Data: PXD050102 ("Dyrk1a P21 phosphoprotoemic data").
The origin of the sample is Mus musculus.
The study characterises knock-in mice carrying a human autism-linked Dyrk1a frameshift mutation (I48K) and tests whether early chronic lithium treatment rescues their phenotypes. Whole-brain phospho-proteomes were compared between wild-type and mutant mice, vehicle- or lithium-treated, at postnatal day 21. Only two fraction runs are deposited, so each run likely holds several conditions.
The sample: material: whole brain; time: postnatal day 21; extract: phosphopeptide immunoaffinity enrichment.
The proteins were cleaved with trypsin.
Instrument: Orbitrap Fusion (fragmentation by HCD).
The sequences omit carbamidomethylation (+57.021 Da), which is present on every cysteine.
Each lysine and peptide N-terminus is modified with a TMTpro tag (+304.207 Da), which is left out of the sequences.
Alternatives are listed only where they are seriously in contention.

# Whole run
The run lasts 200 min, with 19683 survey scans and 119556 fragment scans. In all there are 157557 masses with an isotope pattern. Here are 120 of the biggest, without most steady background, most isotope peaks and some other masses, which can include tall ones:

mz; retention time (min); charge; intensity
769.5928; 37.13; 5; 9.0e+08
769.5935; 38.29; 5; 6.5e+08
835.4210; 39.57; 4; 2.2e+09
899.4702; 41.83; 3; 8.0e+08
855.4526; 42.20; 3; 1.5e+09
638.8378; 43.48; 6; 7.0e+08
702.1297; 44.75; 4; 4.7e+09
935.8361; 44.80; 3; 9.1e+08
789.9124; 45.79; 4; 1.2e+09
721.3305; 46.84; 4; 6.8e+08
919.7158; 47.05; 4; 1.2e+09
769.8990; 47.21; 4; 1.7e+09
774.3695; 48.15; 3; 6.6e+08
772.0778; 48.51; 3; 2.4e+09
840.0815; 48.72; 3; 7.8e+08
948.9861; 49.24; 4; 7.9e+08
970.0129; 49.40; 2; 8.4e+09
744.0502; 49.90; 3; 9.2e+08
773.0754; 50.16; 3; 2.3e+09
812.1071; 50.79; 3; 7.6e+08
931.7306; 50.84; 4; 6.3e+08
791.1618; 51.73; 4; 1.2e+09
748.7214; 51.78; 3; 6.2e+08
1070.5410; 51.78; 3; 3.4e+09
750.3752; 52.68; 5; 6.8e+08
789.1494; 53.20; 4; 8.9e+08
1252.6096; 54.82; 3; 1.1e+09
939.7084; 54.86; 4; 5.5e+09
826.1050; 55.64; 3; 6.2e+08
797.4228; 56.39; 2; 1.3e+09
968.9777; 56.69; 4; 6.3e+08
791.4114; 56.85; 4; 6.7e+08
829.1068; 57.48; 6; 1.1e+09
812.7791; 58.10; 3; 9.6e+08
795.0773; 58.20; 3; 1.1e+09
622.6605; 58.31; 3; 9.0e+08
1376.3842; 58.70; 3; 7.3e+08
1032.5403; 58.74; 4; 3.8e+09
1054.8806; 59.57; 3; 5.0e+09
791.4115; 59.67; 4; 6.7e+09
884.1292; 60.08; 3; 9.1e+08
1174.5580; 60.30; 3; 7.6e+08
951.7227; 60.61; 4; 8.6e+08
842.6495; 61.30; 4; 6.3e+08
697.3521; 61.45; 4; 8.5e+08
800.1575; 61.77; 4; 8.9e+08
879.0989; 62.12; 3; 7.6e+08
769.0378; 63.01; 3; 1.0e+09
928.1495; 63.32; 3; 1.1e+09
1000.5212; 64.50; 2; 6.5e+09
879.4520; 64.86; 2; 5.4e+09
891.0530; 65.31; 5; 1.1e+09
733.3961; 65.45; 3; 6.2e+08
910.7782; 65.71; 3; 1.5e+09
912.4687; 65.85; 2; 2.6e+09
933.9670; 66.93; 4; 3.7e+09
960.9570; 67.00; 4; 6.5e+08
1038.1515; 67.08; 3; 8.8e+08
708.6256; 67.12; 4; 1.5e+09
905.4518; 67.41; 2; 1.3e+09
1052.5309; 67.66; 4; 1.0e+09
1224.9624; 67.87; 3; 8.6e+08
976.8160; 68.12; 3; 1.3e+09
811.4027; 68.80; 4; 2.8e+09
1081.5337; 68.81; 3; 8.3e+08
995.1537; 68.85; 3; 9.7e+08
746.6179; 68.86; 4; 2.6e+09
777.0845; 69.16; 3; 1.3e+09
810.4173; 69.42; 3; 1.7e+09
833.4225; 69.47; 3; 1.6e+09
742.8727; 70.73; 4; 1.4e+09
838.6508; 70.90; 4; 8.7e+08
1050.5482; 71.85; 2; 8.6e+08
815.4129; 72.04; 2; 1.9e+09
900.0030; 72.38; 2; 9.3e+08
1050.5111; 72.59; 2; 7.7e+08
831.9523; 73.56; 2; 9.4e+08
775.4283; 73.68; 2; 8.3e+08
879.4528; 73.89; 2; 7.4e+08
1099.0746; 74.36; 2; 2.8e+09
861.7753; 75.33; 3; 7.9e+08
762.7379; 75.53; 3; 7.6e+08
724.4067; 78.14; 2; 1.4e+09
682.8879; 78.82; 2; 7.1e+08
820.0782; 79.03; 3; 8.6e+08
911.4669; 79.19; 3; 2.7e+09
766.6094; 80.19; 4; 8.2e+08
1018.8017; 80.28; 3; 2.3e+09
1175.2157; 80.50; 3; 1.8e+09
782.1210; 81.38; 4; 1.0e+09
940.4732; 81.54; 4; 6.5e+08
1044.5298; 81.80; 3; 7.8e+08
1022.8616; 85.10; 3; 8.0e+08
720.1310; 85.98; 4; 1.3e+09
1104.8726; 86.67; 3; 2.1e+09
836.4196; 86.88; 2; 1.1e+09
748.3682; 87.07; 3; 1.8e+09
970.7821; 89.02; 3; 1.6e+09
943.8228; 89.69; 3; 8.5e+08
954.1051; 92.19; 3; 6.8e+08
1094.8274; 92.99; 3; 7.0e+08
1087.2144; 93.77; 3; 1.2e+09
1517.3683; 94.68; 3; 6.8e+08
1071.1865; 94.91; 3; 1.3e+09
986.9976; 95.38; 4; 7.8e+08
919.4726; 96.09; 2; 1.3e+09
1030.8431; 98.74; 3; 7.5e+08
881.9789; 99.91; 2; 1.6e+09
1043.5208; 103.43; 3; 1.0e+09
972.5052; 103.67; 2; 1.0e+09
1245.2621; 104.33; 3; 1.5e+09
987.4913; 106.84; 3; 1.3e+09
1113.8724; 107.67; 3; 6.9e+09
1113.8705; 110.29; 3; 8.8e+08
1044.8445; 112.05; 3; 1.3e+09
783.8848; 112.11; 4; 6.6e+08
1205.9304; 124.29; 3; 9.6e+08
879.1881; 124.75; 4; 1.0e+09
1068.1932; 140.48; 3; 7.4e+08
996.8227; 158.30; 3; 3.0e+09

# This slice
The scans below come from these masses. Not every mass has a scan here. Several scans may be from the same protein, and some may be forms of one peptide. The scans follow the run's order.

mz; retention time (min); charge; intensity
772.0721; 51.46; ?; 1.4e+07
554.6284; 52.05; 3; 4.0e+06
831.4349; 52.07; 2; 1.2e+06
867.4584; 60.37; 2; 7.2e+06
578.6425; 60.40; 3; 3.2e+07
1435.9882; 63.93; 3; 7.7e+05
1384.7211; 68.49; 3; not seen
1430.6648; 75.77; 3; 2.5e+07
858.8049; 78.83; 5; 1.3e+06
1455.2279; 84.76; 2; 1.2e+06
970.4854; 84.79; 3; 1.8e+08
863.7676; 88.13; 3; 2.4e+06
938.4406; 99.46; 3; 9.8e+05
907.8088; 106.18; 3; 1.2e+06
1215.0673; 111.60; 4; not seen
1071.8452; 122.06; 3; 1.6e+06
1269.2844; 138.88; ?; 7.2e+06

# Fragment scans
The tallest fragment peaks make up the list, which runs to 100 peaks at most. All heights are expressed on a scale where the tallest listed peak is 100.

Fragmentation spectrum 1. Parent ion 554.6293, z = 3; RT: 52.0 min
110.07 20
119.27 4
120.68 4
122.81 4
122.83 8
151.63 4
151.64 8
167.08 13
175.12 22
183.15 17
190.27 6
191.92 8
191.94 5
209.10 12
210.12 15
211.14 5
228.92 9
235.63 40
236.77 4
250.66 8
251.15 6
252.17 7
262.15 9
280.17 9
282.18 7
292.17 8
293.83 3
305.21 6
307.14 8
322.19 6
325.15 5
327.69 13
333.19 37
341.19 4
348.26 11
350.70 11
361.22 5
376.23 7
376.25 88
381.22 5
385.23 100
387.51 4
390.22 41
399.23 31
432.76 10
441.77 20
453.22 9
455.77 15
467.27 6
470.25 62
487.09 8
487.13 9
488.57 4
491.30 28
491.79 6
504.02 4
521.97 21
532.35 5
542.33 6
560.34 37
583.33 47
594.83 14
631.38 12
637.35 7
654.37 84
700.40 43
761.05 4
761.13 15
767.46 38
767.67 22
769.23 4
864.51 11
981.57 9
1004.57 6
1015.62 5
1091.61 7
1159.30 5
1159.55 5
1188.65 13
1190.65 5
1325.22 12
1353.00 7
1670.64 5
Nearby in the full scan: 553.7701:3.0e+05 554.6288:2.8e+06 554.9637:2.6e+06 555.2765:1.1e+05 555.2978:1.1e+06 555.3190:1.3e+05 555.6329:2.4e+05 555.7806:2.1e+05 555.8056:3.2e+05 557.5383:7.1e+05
Fragment ions: 175.12 [y1 +R], 262.15 [y2 +S], 333.19 [y3 +A], 470.25 [y4 +H], 235.63 [y4^2], 583.33 [y5 +I], 292.17 [y5^2], 654.37 [y6 +A], 327.69 [y6^2], 767.46 [y7 +L], 864.51 [y8 +P], 432.76 [y8^2], 376.25 [b1 +A], 560.34 [b3 +PS], 631.38 [b4 +A], 453.22 [y4-NH3], 637.35 [y6-NH3], 467.27 [y9-H3PO4^2], 1004.57 [y10-H3PO4], 1188.65 [y12-H3PO4], 594.83 [y12-H3PO4^2], 542.33 [b3-H2O], 700.40 [b5-H3PO4], 981.57 [b8-H3PO4], 348.26 [a1], 532.35 [a3], 521.97 [precursor-H3PO4^3], 183.15 [PL-CO internal], 209.10 [HA internal], 211.14 [PL internal], 251.15 [IH internal], 282.18 [PLA internal], 322.19 [AIH internal], 110.07 [imm(H)], 305.21 [tag ion]
Match: APSAS[+79.9663]PLAIHASR
Certainty: 99%
Source protein: MICAL-like protein 1 (Micall1, Q8BGT6)

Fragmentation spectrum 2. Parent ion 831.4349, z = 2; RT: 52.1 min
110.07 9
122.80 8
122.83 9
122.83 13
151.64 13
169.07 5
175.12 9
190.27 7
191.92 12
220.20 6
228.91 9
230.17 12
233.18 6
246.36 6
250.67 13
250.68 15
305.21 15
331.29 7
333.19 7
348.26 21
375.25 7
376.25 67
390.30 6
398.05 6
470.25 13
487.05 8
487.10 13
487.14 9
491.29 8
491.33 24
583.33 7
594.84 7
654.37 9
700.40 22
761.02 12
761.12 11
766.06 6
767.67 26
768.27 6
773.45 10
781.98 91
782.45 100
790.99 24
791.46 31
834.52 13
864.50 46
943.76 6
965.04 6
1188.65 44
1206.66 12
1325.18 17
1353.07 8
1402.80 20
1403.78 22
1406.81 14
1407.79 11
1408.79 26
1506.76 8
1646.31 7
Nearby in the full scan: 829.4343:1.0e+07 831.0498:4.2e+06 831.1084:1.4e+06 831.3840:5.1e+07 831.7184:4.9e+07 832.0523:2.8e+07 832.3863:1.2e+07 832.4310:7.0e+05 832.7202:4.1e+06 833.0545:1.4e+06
Same neutral mass as scan 1, in a different charge state and at about the same time. Shared peaks include that scan's b1, y1, y3, y4, y5, y6 and y8.
Fragment ions: 175.12 [y1 +R], 333.19 [y3 +AS], 470.25 [y4 +H], 583.33 [y5 +I], 654.37 [y6 +A], 864.50 [y8 +PL], 376.25 [b1 +A], 1188.65 [y12-H3PO4], 594.84 [y12-H3PO4^2], 700.40 [b5-H3PO4], 348.26 [a1], 782.45 [precursor-H3PO4^2], 110.07 [imm(H)], 305.21 [tag ion]
Match: APSAS[+79.9663]PLAIHASR
Certainty: 85%
Could also be: APS[+79.9663]ASPLAIHASR (prob. 10%)
The site of the modification is ambiguous.
Source protein: MICAL-like protein 1 (Micall1, Q8BGT6)

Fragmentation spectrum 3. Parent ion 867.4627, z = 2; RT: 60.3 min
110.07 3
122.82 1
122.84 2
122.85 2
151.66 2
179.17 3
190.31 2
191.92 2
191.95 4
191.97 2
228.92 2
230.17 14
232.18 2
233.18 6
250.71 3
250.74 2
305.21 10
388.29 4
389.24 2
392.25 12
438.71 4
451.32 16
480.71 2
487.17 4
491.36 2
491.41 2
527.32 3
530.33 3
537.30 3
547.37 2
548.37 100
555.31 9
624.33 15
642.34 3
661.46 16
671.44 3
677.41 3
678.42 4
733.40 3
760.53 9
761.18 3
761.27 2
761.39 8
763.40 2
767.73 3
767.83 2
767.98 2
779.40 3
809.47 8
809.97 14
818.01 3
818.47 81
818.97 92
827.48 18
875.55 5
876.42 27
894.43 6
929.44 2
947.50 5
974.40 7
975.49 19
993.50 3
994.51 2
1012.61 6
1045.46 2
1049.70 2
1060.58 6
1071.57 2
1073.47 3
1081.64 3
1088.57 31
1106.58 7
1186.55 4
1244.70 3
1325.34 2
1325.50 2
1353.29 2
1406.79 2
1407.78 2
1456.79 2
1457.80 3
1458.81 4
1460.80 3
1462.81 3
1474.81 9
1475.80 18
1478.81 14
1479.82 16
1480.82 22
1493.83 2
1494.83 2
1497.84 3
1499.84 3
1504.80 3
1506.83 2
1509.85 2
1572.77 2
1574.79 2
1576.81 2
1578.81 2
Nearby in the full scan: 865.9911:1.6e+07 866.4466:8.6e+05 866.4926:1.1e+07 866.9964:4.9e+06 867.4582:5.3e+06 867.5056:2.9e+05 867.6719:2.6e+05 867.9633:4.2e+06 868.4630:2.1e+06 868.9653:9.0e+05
Fragment ions: 451.32 [y1 +K], 548.37 [y2 +P], 661.46 [y3 +L], 760.53 [y4 +V], 875.55 [y5 +D], 1012.61 [y6 +H], 392.25 [b1 +S], 555.31 [b2 +Y], 974.40 [b5 +S[+79.9663]HD], 1073.47 [b6 +V], 1186.55 [b7 +L], 1081.64 [y7-H3PO4], 1244.70 [y8-H3PO4], 537.30 [b2-H2O], 624.33 [b3-H3PO4], 761.39 [b4-H3PO4], 876.42 [b5-H3PO4], 438.71 [b5-H3PO4^2], 975.49 [b6-H3PO4], 1088.57 [b7-H3PO4], 527.32 [a2], 1045.46 [a6], 818.47 [precursor-H3PO4^2], 110.07 [imm(H)], 305.21 [tag ion], 818.97 [precursor-H3PO4^2 isotope]
Match: SYS[+79.9663]HDVLPK
Certainty: 99%
Source protein: GRB2-associated-binding protein 1 (Gab1, Q9QYY0)

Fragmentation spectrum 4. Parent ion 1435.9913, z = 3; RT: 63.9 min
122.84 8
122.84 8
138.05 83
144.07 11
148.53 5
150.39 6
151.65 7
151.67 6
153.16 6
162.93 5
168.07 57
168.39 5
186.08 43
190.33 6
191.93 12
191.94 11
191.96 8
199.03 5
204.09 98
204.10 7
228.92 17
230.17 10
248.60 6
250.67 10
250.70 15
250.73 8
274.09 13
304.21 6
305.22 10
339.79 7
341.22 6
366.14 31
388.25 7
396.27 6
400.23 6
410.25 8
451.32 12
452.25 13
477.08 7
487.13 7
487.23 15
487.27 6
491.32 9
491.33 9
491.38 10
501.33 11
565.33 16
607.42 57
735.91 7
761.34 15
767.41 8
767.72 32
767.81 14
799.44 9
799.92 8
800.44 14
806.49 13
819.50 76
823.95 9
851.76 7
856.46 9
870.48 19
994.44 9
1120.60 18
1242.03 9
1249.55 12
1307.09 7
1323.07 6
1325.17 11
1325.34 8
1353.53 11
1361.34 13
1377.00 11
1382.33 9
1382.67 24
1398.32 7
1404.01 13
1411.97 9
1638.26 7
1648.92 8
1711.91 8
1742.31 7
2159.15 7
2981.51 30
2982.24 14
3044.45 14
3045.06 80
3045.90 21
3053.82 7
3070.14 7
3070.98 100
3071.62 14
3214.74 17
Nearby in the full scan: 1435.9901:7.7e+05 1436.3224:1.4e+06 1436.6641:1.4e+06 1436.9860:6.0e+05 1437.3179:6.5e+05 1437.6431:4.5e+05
Fragment ions: 607.42 [y2 +KR], 304.21 [y2^2], 819.50 [y4 +PD], 410.25 [y4^2], 1120.60 [y7 +GED], 452.25 [b1 +M[+15.9949]], 565.33 [b2 +L], 799.44 [b4 +PH], 400.23 [b4^2], 870.48 [b5 +A], 1249.55 [y20-H3PO4^2], 501.33 [b2-CH4SO], 806.49 [b5-CH4SO], 305.22 [tag ion]
Match: M[+15.9949]LPHAPGVQM[+15.9949]QAIPEDAVHEDS[+79.9663]GDEDGEDPDKR
Certainty: 90%
Source protein: Histone deacetylase 2 (Hdac2, P70288)

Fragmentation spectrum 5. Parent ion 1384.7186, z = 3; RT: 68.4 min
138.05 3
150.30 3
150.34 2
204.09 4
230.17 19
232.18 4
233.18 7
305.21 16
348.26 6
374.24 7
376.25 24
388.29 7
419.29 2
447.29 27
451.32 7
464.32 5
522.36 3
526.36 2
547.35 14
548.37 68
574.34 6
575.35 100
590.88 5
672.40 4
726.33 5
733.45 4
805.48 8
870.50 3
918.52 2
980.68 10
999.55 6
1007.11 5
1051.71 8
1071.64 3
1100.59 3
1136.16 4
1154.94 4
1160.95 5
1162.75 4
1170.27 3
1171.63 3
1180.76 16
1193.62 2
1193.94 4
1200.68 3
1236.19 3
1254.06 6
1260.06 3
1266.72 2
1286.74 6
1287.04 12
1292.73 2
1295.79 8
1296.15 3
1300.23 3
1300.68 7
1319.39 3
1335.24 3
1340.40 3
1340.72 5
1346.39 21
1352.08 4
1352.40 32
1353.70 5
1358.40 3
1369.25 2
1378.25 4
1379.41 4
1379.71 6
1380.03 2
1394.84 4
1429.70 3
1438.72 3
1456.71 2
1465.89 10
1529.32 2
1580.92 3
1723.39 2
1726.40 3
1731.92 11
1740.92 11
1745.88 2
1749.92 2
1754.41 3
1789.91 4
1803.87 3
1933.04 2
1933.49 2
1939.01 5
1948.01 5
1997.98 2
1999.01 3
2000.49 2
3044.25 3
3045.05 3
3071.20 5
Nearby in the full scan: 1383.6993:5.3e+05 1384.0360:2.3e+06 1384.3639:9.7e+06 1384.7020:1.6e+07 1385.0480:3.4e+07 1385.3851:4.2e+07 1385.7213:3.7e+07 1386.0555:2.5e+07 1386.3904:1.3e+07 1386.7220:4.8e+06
Fragment ions: 451.32 [y1 +K], 522.36 [y2 +A], 1051.71 [y4 +KP], 526.36 [y4^2], 1180.76 [y5 +E], 590.88 [y5^2], 1162.75 [y5-H2O], 305.21 [tag ion]
Match: LT[+79.9663]GMAFRVPT[+79.9663]PNVS[+79.9663]VVDLTCRLEKPAK
Certainty: 40%
Could also be: LT[+79.9663]GMAFRVPT[+79.9663]PNVSVVDLT[+79.9663]CRLEKPAK (prob. 5%); another sequence or form (prob. 55%)
The site of the modification is ambiguous.
Source protein: Glyceraldehyde-3-phosphate dehydrogenase (Gapdh, P16858), if the peptide is right

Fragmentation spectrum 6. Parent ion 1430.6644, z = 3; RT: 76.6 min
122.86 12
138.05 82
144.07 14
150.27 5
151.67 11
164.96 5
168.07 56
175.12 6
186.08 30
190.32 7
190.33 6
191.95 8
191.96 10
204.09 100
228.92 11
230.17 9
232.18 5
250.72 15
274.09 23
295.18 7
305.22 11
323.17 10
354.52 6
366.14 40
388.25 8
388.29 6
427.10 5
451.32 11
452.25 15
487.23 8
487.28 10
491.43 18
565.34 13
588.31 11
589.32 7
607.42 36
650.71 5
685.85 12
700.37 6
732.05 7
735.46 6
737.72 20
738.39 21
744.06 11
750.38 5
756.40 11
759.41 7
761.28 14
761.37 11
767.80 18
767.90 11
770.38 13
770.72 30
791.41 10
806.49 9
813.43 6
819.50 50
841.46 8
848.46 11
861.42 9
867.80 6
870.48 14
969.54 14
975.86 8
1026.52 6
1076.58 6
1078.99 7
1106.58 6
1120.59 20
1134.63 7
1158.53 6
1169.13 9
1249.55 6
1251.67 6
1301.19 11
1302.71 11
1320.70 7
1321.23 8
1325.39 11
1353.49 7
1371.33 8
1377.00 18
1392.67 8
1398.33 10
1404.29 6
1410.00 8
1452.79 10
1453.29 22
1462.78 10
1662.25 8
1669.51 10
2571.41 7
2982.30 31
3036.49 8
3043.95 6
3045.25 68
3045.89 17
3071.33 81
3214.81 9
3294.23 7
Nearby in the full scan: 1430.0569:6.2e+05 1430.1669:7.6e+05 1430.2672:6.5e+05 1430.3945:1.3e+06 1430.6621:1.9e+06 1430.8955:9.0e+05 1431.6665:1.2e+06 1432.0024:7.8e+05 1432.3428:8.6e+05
Compared with scan 4, this peptide measures about 15.98 Da lighter. The peaks in common include that scan's b1, b2, b5, y2, y4 and y7.
Fragment ions: 175.12 [y1 +R], 607.42 [y2 +K], 819.50 [y4 +PD], 1120.59 [y7 +GED], 452.25 [b1 +M[+15.9949]], 565.34 [b2 +L], 870.48 [b5 +PHA], 1251.67 [b9], 791.41 [b12^2 +MQA], 1078.99 [y17-H3PO4^2], 1249.55 [y20-H3PO4^2], 806.49 [b5-CH4SO], 305.22 [tag ion]
Match: M[+15.9949]LPHAPGVQMQAIPEDAVHEDS[+79.9663]GDEDGEDPDKR
Certainty: 90%
Source protein: Histone deacetylase 2 (Hdac2, P70288)

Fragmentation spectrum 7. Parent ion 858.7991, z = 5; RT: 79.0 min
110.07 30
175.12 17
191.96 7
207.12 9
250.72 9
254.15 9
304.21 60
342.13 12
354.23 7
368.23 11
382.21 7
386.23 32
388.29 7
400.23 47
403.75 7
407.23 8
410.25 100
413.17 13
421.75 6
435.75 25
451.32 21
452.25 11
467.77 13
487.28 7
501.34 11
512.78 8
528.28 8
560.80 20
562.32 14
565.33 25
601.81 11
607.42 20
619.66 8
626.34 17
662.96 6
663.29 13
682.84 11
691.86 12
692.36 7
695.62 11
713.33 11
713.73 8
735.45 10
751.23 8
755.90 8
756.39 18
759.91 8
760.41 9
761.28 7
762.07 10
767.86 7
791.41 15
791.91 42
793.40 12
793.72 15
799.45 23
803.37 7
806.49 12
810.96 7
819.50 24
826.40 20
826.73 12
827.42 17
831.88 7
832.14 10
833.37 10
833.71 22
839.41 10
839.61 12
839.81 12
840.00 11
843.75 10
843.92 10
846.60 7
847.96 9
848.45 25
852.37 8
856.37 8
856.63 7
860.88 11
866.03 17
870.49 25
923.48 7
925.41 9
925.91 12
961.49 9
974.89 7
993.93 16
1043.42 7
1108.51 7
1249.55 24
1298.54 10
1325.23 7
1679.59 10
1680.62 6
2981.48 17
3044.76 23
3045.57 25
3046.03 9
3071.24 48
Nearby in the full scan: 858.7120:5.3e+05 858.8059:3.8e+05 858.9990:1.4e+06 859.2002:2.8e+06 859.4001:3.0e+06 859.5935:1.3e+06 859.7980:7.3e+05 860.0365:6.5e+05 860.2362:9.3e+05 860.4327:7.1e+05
The same neutral mass as scan 6, in a different charge state, but 2 min later. Shared peaks include scan 6's b1, b2, b5, b12^2, y1, y2 and y4.
Fragment ions: 175.12 [y1 +R], 607.42 [y2 +K], 304.21 [y2^2], 819.50 [y4 +PD], 410.25 [y4^2], 467.77 [y5^2 +D], 560.80 [y7^2 +GE], 682.84 [y9^2 +ED], 852.37 [y12^2 +S[+79.9663]GD], 695.62 [y15^3 +HED], 1298.54 [y20^2], 866.03 [y20^3], 452.25 [b1 +M[+15.9949]], 565.33 [b2 +L], 799.45 [b4 +PH], 400.23 [b4^2], 870.49 [b5 +A], 435.75 [b5^2], 512.78 [b7^2 +PG], 562.32 [b8^2 +V], 626.34 [b9^2 +Q], 691.86 [b10^2 +M], 755.90 [b11^2 +Q], 791.41 [b12^2 +A], 847.96 [b13^2 +I], 803.37 [y12-H3PO4^2], 860.88 [y13-H3PO4^2], 925.41 [y14-H3PO4^2], 993.93 [y15-H3PO4^2], 1249.55 [y20-H3PO4^2], 501.34 [b2-CH4SO], 735.45 [b4-CH4SO], 806.49 [b5-CH4SO], 254.15 [PGV internal], 342.13 [PED internal], 382.21 [PGVQ internal], 413.17 [PEDA internal], 110.07 [imm(H)], 925.91 [y14-H3PO4^2 isotope]
Match: M[+15.9949]LPHAPGVQMQAIPEDAVHEDS[+79.9663]GDEDGEDPDKR
Certainty: 99%
Source protein: Histone deacetylase 2 (Hdac2, P70288)

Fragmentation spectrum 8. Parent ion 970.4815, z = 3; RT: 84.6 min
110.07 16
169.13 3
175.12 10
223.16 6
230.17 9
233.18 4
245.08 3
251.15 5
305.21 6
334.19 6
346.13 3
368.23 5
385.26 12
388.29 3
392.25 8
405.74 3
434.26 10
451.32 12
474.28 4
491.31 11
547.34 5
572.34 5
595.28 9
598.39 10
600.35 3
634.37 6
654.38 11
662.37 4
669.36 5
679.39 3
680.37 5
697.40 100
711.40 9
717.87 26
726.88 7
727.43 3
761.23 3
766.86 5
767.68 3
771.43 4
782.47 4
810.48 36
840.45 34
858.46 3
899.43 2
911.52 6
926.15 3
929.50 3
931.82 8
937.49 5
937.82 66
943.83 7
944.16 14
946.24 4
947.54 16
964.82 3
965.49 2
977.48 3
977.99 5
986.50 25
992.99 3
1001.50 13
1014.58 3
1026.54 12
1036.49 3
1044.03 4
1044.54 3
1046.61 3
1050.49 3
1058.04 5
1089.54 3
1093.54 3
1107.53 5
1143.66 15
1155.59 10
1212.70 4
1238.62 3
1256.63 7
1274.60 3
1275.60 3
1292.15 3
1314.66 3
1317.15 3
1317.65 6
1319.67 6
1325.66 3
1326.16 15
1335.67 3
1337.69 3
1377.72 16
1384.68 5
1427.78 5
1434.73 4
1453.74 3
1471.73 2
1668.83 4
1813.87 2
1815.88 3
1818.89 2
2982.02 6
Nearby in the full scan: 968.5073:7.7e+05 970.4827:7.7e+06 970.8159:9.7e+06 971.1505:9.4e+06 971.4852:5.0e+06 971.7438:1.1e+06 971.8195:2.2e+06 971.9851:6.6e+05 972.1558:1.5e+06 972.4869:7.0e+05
Fragment ions: 175.12 [y1 +R], 385.26 [y3 +PI], 600.35 [y5 +SQ], 697.40 [y6 +P], 947.54 [y8 +HI], 474.28 [y8^2], 1046.61 [y9 +V], 1143.66 [y10 +P], 572.34 [y10^2], 392.25 [b1 +S], 491.31 [b2 +V], 654.38 [b3 +Y], 711.40 [b4 +G], 810.48 [b5 +V], 911.52 [b6 +T], 1026.54 [b7 +D], 1155.59 [b8 +E], 1256.63 [b9 +T], 1384.68 [b10 +Q], 1471.73 [b11 +S], 1050.49 [b16^2], 368.23 [y3-NH3], 679.39 [y6-H2O], 680.37 [y6-NH3], 1212.70 [y11-H3PO4], 1427.78 [y13-H3PO4], 1238.62 [b9-H2O], 1001.50 [b16-H3PO4^2], 1058.04 [b17-H3PO4^2], 782.47 [a5], 937.82 [precursor-H3PO4^3], 964.82 [precursor-NH3^3], 223.16 [HI-CO internal], 245.08 [DE internal], 251.15 [HI internal], 334.19 [PVH internal], 346.13 [TDE internal], 110.07 [imm(H)], 305.21 [tag ion]
Match: SVYGVTDETQSQS[+79.9663]PVHIPSQPIR
Certainty: 99%
Source protein: Regulator of G-protein signaling 6 (Rgs6, Q9Z2H2)

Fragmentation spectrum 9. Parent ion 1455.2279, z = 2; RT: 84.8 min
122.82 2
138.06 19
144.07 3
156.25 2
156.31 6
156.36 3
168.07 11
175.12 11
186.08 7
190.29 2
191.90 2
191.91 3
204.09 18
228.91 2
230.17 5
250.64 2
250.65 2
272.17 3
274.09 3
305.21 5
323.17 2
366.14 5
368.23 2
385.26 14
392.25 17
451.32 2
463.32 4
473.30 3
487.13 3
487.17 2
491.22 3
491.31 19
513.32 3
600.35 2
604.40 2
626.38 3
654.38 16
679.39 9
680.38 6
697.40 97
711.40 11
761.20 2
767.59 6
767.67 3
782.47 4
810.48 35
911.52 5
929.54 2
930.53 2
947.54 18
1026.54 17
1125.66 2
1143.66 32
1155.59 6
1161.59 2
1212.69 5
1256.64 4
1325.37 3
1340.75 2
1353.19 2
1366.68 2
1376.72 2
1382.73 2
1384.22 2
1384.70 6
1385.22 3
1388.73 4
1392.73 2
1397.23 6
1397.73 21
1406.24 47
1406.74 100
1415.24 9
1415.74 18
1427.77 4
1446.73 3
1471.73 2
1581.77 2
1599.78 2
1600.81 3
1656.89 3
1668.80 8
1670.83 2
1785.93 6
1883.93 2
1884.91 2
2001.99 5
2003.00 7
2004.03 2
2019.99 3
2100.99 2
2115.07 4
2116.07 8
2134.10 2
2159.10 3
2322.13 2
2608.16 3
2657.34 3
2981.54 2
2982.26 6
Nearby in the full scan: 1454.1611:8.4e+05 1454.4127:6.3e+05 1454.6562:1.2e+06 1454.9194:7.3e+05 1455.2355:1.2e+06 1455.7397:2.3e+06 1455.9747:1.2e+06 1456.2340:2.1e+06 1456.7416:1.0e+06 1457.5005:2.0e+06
Same neutral mass as scan 8, in a different charge state and at about the same time. Recurring here: that scan's b10, b11, y1, y3, y5, y6, y8 and y10.
Fragment ions: 175.12 [y1 +R], 385.26 [y3 +PI], 513.32 [y4 +Q], 600.35 [y5 +S], 697.40 [y6 +P], 947.54 [y8 +HI], 1143.66 [y10 +PV], 392.25 [b1 +S], 491.31 [b2 +V], 654.38 [b3 +Y], 711.40 [b4 +G], 810.48 [b5 +V], 911.52 [b6 +T], 1026.54 [b7 +D], 1155.59 [b8 +E], 1256.64 [b9 +T], 1384.70 [b10 +Q], 1471.73 [b11 +S], 1599.78 [b12 +Q], 368.23 [y3-NH3], 679.39 [y6-H2O], 680.38 [y6-NH3], 929.54 [y8-H2O], 930.53 [y8-NH3], 1125.66 [y10-H2O], 1212.69 [y11-H3PO4], 1340.75 [y12-H3PO4], 1427.77 [y13-H3PO4], 1656.89 [y15-H3PO4], 1785.93 [y16-H3PO4], 473.30 [b2-H2O], 1366.68 [b10-H2O], 1581.77 [b12-H2O], 1668.80 [b13-H3PO4], 2001.99 [b16-H3PO4], 2115.07 [b17-H3PO4], 463.32 [a2], 626.38 [a3], 782.47 [a5], 1406.24 [precursor-H3PO4^2], 305.21 [tag ion], 1406.74 [precursor-H3PO4^2 isotope], 2003.00 [b16-H3PO4 isotope], 2116.07 [b17-H3PO4 isotope]
Match: SVYGVTDETQSQS[+79.9663]PVHIPSQPIR
Certainty: 99%
Source protein: Regulator of G-protein signaling 6 (Rgs6, Q9Z2H2)

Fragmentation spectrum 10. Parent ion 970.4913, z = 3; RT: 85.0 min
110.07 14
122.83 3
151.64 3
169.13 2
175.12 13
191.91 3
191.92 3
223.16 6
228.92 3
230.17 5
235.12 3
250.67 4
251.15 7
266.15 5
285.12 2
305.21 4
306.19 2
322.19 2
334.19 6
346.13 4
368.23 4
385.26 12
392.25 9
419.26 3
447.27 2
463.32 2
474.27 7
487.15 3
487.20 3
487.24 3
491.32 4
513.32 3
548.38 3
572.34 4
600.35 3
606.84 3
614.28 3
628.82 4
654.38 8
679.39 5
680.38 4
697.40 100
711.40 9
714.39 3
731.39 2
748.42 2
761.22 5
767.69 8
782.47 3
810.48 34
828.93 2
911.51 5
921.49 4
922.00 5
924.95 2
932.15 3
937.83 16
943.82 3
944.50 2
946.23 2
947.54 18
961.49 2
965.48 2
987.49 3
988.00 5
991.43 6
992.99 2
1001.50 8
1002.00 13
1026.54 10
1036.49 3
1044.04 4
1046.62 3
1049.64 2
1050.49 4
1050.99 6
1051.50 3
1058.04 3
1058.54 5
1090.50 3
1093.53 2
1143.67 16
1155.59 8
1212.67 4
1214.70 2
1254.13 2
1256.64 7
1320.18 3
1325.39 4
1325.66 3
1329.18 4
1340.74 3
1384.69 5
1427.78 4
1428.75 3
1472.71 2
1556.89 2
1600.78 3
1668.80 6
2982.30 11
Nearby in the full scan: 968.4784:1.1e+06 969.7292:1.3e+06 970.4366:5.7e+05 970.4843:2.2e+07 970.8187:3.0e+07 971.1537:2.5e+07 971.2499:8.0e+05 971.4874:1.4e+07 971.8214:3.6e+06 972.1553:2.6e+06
The same neutral mass as scan 9, at another charge and at about the same time. The peaks in common include scan 9's b10, y1, y3, y4, y5, y6, y8 and y10.
Fragment ions: 175.12 [y1 +R], 385.26 [y3 +PI], 513.32 [y4 +Q], 600.35 [y5 +S], 697.40 [y6 +P], 947.54 [y8 +HI], 474.27 [y8^2], 1046.62 [y9 +V], 1143.67 [y10 +P], 572.34 [y10^2], 392.25 [b1 +S], 491.32 [b2 +V], 654.38 [b3 +Y], 711.40 [b4 +G], 810.48 [b5 +V], 911.51 [b6 +T], 1026.54 [b7 +D], 1155.59 [b8 +E], 1256.64 [b9 +T], 1384.69 [b10 +Q], 1050.49 [b16^2], 368.23 [y3-NH3], 679.39 [y6-H2O], 680.38 [y6-NH3], 1212.67 [y11-H3PO4], 606.84 [y11-H3PO4^2], 1340.74 [y12-H3PO4], 1427.78 [y13-H3PO4], 714.39 [y13-H3PO4^2], 1668.80 [b13-H3PO4], 1001.50 [b16-H3PO4^2], 1058.04 [b17-H3PO4^2], 463.32 [a2], 782.47 [a5], 937.83 [precursor-H3PO4^3], 223.16 [HI-CO internal], 251.15 [HI internal], 334.19 [PVH internal], 346.13 [TDE internal], 447.27 [PVHI internal], 110.07 [imm(H)], 305.21 [tag ion], 1002.00 [b16-H3PO4^2 isotope], 1050.99 [b16^2 isotope], 1058.54 [b17-H3PO4^2 isotope]
Match: SVYGVTDETQSQS[+79.9663]PVHIPSQPIR
Certainty: 99%
Source protein: Regulator of G-protein signaling 6 (Rgs6, Q9Z2H2)

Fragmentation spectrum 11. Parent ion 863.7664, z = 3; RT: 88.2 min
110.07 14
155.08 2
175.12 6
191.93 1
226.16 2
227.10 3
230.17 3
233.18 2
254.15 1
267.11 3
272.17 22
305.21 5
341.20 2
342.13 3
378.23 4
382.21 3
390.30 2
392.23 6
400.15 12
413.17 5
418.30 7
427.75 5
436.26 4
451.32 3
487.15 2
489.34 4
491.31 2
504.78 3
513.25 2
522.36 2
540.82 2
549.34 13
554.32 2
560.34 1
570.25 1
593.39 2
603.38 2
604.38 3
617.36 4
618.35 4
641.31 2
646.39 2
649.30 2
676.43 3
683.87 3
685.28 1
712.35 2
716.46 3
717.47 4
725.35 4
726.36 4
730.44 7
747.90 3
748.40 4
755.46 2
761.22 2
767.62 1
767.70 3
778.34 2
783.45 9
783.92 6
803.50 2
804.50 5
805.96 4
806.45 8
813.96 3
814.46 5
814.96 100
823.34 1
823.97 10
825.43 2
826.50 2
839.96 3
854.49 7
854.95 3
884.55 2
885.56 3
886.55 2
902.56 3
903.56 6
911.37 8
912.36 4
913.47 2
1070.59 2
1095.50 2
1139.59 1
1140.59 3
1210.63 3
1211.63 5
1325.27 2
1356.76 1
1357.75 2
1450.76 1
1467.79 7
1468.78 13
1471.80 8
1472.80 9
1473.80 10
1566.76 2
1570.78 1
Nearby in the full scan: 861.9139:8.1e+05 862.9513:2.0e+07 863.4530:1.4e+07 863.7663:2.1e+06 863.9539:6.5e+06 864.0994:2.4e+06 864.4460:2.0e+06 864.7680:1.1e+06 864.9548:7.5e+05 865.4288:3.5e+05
Fragment ions: 400.15 [y3 +HED], 570.25 [y5 +AV], 685.28 [y6 +D], 911.37 [y8 +PE], 1095.50 [y10 +AI], 436.26 [b1 +M], 549.34 [b2 +L], 646.39 [b3 +P], 783.45 [b4 +H], 392.23 [b4^2], 854.49 [b5 +A], 427.75 [b5^2], 504.78 [b7^2 +PG], 554.32 [b8^2 +V], 618.35 [b9^2 +Q], 683.87 [b10^2 +M], 747.90 [b11^2 +Q], 839.96 [b13^2 +AI], 755.46 [a4], 254.15 [PGV internal], 342.13 [PED internal], 382.21 [PGVQ internal], 413.17 [PEDA internal], 513.25 [PGVQM internal], 641.31 [PGVQMQ internal], 649.30 [PEDAVH internal], 110.07 [imm(H)], 305.21 [tag ion], 748.40 [b11^2 isotope]
Match: MLPHAPGVQMQAIPEDAVHED
Certainty: 99%
Source protein: Histone deacetylase 2 (Hdac2, P70288)

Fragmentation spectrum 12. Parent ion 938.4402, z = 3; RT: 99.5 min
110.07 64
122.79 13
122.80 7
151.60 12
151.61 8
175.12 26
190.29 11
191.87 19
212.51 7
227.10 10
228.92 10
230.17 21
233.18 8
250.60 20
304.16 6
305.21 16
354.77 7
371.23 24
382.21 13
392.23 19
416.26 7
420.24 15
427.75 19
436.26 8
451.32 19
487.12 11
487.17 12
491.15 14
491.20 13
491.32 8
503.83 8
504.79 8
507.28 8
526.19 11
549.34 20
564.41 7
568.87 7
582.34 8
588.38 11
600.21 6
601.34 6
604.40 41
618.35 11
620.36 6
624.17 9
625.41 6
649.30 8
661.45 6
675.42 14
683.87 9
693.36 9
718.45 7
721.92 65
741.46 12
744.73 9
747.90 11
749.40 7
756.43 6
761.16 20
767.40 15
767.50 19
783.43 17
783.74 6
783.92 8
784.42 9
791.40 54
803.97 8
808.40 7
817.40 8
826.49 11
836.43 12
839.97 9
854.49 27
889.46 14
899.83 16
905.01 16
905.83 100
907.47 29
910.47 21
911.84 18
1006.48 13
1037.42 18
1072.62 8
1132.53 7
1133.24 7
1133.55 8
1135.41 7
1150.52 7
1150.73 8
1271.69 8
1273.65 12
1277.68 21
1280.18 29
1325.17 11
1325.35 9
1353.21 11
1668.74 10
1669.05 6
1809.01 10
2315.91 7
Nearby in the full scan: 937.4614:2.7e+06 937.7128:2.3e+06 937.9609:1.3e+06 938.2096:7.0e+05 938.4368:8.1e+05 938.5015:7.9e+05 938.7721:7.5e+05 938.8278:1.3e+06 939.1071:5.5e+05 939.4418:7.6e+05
Relative to scan 11, the neutral mass is about 224.02 Da heavier. Recurring here: scan 11's b4^2, b5, b5^2, b7^2, b9^2, b10^2, b11^2 and b13^2. Moved by the same mass: that scan's y3 to 624.17 (y5 here).
Fragment ions: 624.17 [y5], 436.26 [b1 +M], 549.34 [b2 +L], 392.23 [b4^2 +PH], 854.49 [b5 +A], 427.75 [b5^2], 504.79 [b7^2 +PG], 618.35 [b9^2 +VQ], 683.87 [b10^2 +M], 747.90 [b11^2 +Q], 839.97 [b13^2 +AI], 526.19 [y5-H3PO4], 1037.42 [y10-H3PO4], 826.49 [a5], 110.07 [imm(H)], 305.21 [tag ion]
Match: MLPHAPGVQMQAIPEDAVHEDS[+79.9663]G
Certainty: 99%
Source protein: Histone deacetylase 2 (Hdac2, P70288)

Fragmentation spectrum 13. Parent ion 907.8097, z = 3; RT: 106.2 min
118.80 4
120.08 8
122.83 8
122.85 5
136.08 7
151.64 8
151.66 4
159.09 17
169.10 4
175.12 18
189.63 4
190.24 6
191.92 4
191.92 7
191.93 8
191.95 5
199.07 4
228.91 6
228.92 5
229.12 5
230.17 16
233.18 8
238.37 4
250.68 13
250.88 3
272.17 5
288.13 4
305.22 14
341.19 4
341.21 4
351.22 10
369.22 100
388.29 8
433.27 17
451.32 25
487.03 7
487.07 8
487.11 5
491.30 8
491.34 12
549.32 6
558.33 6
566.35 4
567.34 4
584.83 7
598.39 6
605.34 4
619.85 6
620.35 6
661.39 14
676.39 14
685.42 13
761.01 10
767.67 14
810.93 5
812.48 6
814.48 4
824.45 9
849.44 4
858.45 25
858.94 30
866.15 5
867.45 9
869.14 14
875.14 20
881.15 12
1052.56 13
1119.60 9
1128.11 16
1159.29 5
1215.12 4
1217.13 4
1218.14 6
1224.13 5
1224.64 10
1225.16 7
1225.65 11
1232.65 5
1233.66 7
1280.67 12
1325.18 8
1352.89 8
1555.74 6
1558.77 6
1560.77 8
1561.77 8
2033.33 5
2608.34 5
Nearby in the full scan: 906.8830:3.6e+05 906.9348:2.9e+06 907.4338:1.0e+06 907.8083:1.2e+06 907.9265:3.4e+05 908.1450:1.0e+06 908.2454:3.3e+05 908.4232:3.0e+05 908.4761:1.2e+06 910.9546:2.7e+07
Fragment ions: 175.12 [y1 +R], 272.17 [y2 +P], 369.22 [y3 +P], 433.27 [b1 +Q], 661.39 [b3 +VE], 824.45 [b4 +Y], 1052.56 [b6 +LD], 1280.67 [b8 +LD], 351.22 [y3-H2O], 558.33 [y8-H3PO4^2], 1128.11 [b15-H3PO4^2], 1225.16 [b17-H3PO4^2], 875.14 [precursor-H3PO4^3], 136.08 [imm(Y)], 305.22 [tag ion]
Match: QVEYLDLDLDSGKST[+79.9663]PPR
Certainty: 80%
Could also be: QVEYLDLDLDS[+79.9663]GKSTPPR (prob. 10%); QVEYLDLDLDSGKS[+79.9663]TPPR (prob. 5%)
The site of the modification is ambiguous.
Source protein: GRB2-associated-binding protein 1 (Gab1, Q9QYY0)

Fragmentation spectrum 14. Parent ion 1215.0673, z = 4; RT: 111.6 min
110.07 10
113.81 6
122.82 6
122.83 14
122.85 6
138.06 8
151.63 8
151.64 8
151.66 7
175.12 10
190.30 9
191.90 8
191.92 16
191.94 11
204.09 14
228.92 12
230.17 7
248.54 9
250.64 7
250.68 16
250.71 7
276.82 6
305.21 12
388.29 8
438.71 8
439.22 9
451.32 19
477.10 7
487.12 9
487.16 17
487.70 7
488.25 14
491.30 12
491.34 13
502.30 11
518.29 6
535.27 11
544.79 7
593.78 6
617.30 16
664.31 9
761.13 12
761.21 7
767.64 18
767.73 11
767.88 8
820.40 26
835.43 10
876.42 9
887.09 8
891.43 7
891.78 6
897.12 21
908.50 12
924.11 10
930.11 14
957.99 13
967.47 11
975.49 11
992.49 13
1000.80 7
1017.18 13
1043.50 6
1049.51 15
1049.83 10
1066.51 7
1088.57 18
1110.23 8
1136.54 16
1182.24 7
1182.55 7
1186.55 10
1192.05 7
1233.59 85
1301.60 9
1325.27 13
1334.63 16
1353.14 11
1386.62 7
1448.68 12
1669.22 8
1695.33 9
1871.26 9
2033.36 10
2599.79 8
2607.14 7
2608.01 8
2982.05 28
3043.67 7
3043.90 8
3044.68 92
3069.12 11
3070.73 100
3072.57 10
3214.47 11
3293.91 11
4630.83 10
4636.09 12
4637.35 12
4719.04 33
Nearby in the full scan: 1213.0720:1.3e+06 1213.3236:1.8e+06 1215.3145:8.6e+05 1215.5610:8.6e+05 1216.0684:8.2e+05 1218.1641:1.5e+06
Fragment ions: 175.12 [y1 +R], 535.27 [y4 +TQM], 664.31 [y5 +E], 820.40 [y7 +GV], 891.43 [y8 +A], 992.49 [y9 +T], 1049.51 [y10 +G], 1136.54 [y11 +S], 1233.59 [y12 +P], 617.30 [y12^2], 1334.63 [y13 +T], 1448.68 [y14 +N], 487.70 [b5^2], 1186.55 [b7 +VL], 593.78 [b7^2], 876.42 [b5-H3PO4], 438.71 [b5-H3PO4^2], 975.49 [b6-H3PO4], 488.25 [b6-H3PO4^2], 1088.57 [b7-H3PO4], 544.79 [b7-H3PO4^2], 110.07 [imm(H)], 305.21 [tag ion], 439.22 [b5-H3PO4^2 isotope]
Match: S[+79.9663]YSHDVLPKES[+79.9663]PSSTEADGELYTFNTPSGTAGVETQMR
Certainty: 35%
Could also be: SYS[+79.9663]HDVLPKES[+79.9663]PSSTEADGELYTFNTPSGTAGVETQMR (prob. 20%); S[+79.9663]YSHDVLPKESPS[+79.9663]STEADGELYTFNTPSGTAGVETQMR (prob. 5%); S[+79.9663]YSHDVLPKESPSS[+79.9663]TEADGELYTFNTPSGTAGVETQMR (prob. 5%); another sequence or form (prob. 35%)
The site of the modification is ambiguous.
Source protein: GRB2-associated-binding protein 1 (Gab1, Q9QYY0), if the peptide is right

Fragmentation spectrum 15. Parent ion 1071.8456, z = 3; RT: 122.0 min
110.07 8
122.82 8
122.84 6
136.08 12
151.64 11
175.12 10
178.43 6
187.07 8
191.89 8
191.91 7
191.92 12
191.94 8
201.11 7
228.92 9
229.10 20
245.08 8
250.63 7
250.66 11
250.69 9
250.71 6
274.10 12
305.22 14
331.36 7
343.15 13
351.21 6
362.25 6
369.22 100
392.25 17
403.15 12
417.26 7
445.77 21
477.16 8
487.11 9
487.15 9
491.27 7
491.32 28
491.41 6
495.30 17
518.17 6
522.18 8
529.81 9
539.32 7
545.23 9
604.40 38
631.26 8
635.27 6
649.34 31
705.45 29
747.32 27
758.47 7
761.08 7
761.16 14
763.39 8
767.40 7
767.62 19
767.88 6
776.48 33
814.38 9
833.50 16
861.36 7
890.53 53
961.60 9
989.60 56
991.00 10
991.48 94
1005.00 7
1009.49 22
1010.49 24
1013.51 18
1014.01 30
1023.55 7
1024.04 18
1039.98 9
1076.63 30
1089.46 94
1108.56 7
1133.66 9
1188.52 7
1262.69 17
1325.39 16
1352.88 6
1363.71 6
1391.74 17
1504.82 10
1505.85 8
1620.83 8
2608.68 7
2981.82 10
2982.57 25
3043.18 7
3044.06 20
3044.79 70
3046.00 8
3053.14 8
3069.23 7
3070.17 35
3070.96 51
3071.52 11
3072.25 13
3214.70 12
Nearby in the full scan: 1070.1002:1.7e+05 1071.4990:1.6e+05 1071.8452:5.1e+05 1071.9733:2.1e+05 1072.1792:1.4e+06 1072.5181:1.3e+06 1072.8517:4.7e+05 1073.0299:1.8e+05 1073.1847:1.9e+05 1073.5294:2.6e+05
Fragment ions: 175.12 [y1 +R], 369.22 [y3 +PP], 747.32 [y6 +PNS[+79.9663]], 861.36 [y7 +N], 1089.46 [y9 +PM], 545.23 [y9^2], 1188.52 [y10 +V], 392.25 [b1 +S], 491.32 [b2 +V], 604.40 [b3 +L], 705.45 [b4 +T], 776.48 [b5 +A], 833.50 [b6 +G], 890.53 [b7 +G], 989.60 [b8 +V], 1076.63 [b9 +S], 1133.66 [b10 +G], 1262.69 [b11 +E], 1391.74 [b12 +E], 1504.82 [b13 +L], 351.21 [y3-H2O], 649.34 [y6-H3PO4], 763.39 [y7-H3PO4], 991.48 [y9-H3PO4], 758.47 [b5-H2O], 961.60 [a8], 187.07 [GE internal], 201.11 [PM-CO internal], 229.10 [PM internal], 245.08 [DE internal], 274.10 [SGE internal], 343.15 [PMN internal], 403.15 [SGEE internal], 522.18 [DENY internal], 136.08 [imm(Y)], 305.22 [tag ion]
Match: SVLTAGGVSGEELDENYVPMNPNS[+79.9663]PPR
Certainty: 99%
Source protein: GRB2-associated-binding protein 1 (Gab1, Q9QYY0)

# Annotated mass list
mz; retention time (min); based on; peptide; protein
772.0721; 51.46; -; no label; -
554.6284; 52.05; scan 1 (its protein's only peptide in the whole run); APSAS[+79.9663]PLAIHASR; Micall1 (rests on one peptide)
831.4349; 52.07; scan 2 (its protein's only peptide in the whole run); APSAS[+79.9663]PLAIHASR (site uncertain); Micall1 (rests on one peptide)
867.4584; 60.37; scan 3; SYS[+79.9663]HDVLPK; Gab1
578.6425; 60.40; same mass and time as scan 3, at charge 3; SYS[+79.9663]HDVLPK; Gab1
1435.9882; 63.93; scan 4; M[+15.9949]LPHAPGVQM[+15.9949]QAIPEDAVHEDS[+79.9663]GDEDGEDPDKR; Hdac2
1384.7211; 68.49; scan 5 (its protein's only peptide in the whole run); LT[+79.9663]GMAFRVPT[+79.9663]PNVS[+79.9663]VVDLTCRLEKPAK (only a guess); Gapdh, if the peptide is right (rests on one peptide)
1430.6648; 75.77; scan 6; M[+15.9949]LPHAPGVQMQAIPEDAVHEDS[+79.9663]GDEDGEDPDKR; Hdac2
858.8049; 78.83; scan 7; M[+15.9949]LPHAPGVQMQAIPEDAVHEDS[+79.9663]GDEDGEDPDKR; Hdac2
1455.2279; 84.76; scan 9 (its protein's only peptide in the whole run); SVYGVTDETQSQS[+79.9663]PVHIPSQPIR; Rgs6 (rests on one peptide)
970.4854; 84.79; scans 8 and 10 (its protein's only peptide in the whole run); SVYGVTDETQSQS[+79.9663]PVHIPSQPIR; Rgs6 (rests on one peptide)
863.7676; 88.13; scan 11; MLPHAPGVQMQAIPEDAVHED; Hdac2
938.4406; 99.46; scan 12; MLPHAPGVQMQAIPEDAVHEDS[+79.9663]G; Hdac2
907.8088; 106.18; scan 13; QVEYLDLDLDSGKST[+79.9663]PPR (site uncertain); Gab1
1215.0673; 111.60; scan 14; S[+79.9663]YSHDVLPKES[+79.9663]PSSTEADGELYTFNTPSGTAGVETQMR (only a guess); Gab1, if the peptide is right
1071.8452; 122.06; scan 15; SVLTAGGVSGEELDENYVPMNPNS[+79.9663]PPR; Gab1
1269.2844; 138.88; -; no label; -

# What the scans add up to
- Scans 3, 13 and 15: 3 peptides of GRB2-associated-binding protein 1 (Gab1, Q9QYY0). These scans cover residues 264-272, 432-458 and 625-642 of its 695 residues. Scan 14 may belong here too.
- Scans 4, 6, 7, 11 and 12: 3 peptides of Histone deacetylase 2 (Hdac2, P70288). These scans cover residues 373-405 of its 488 residues.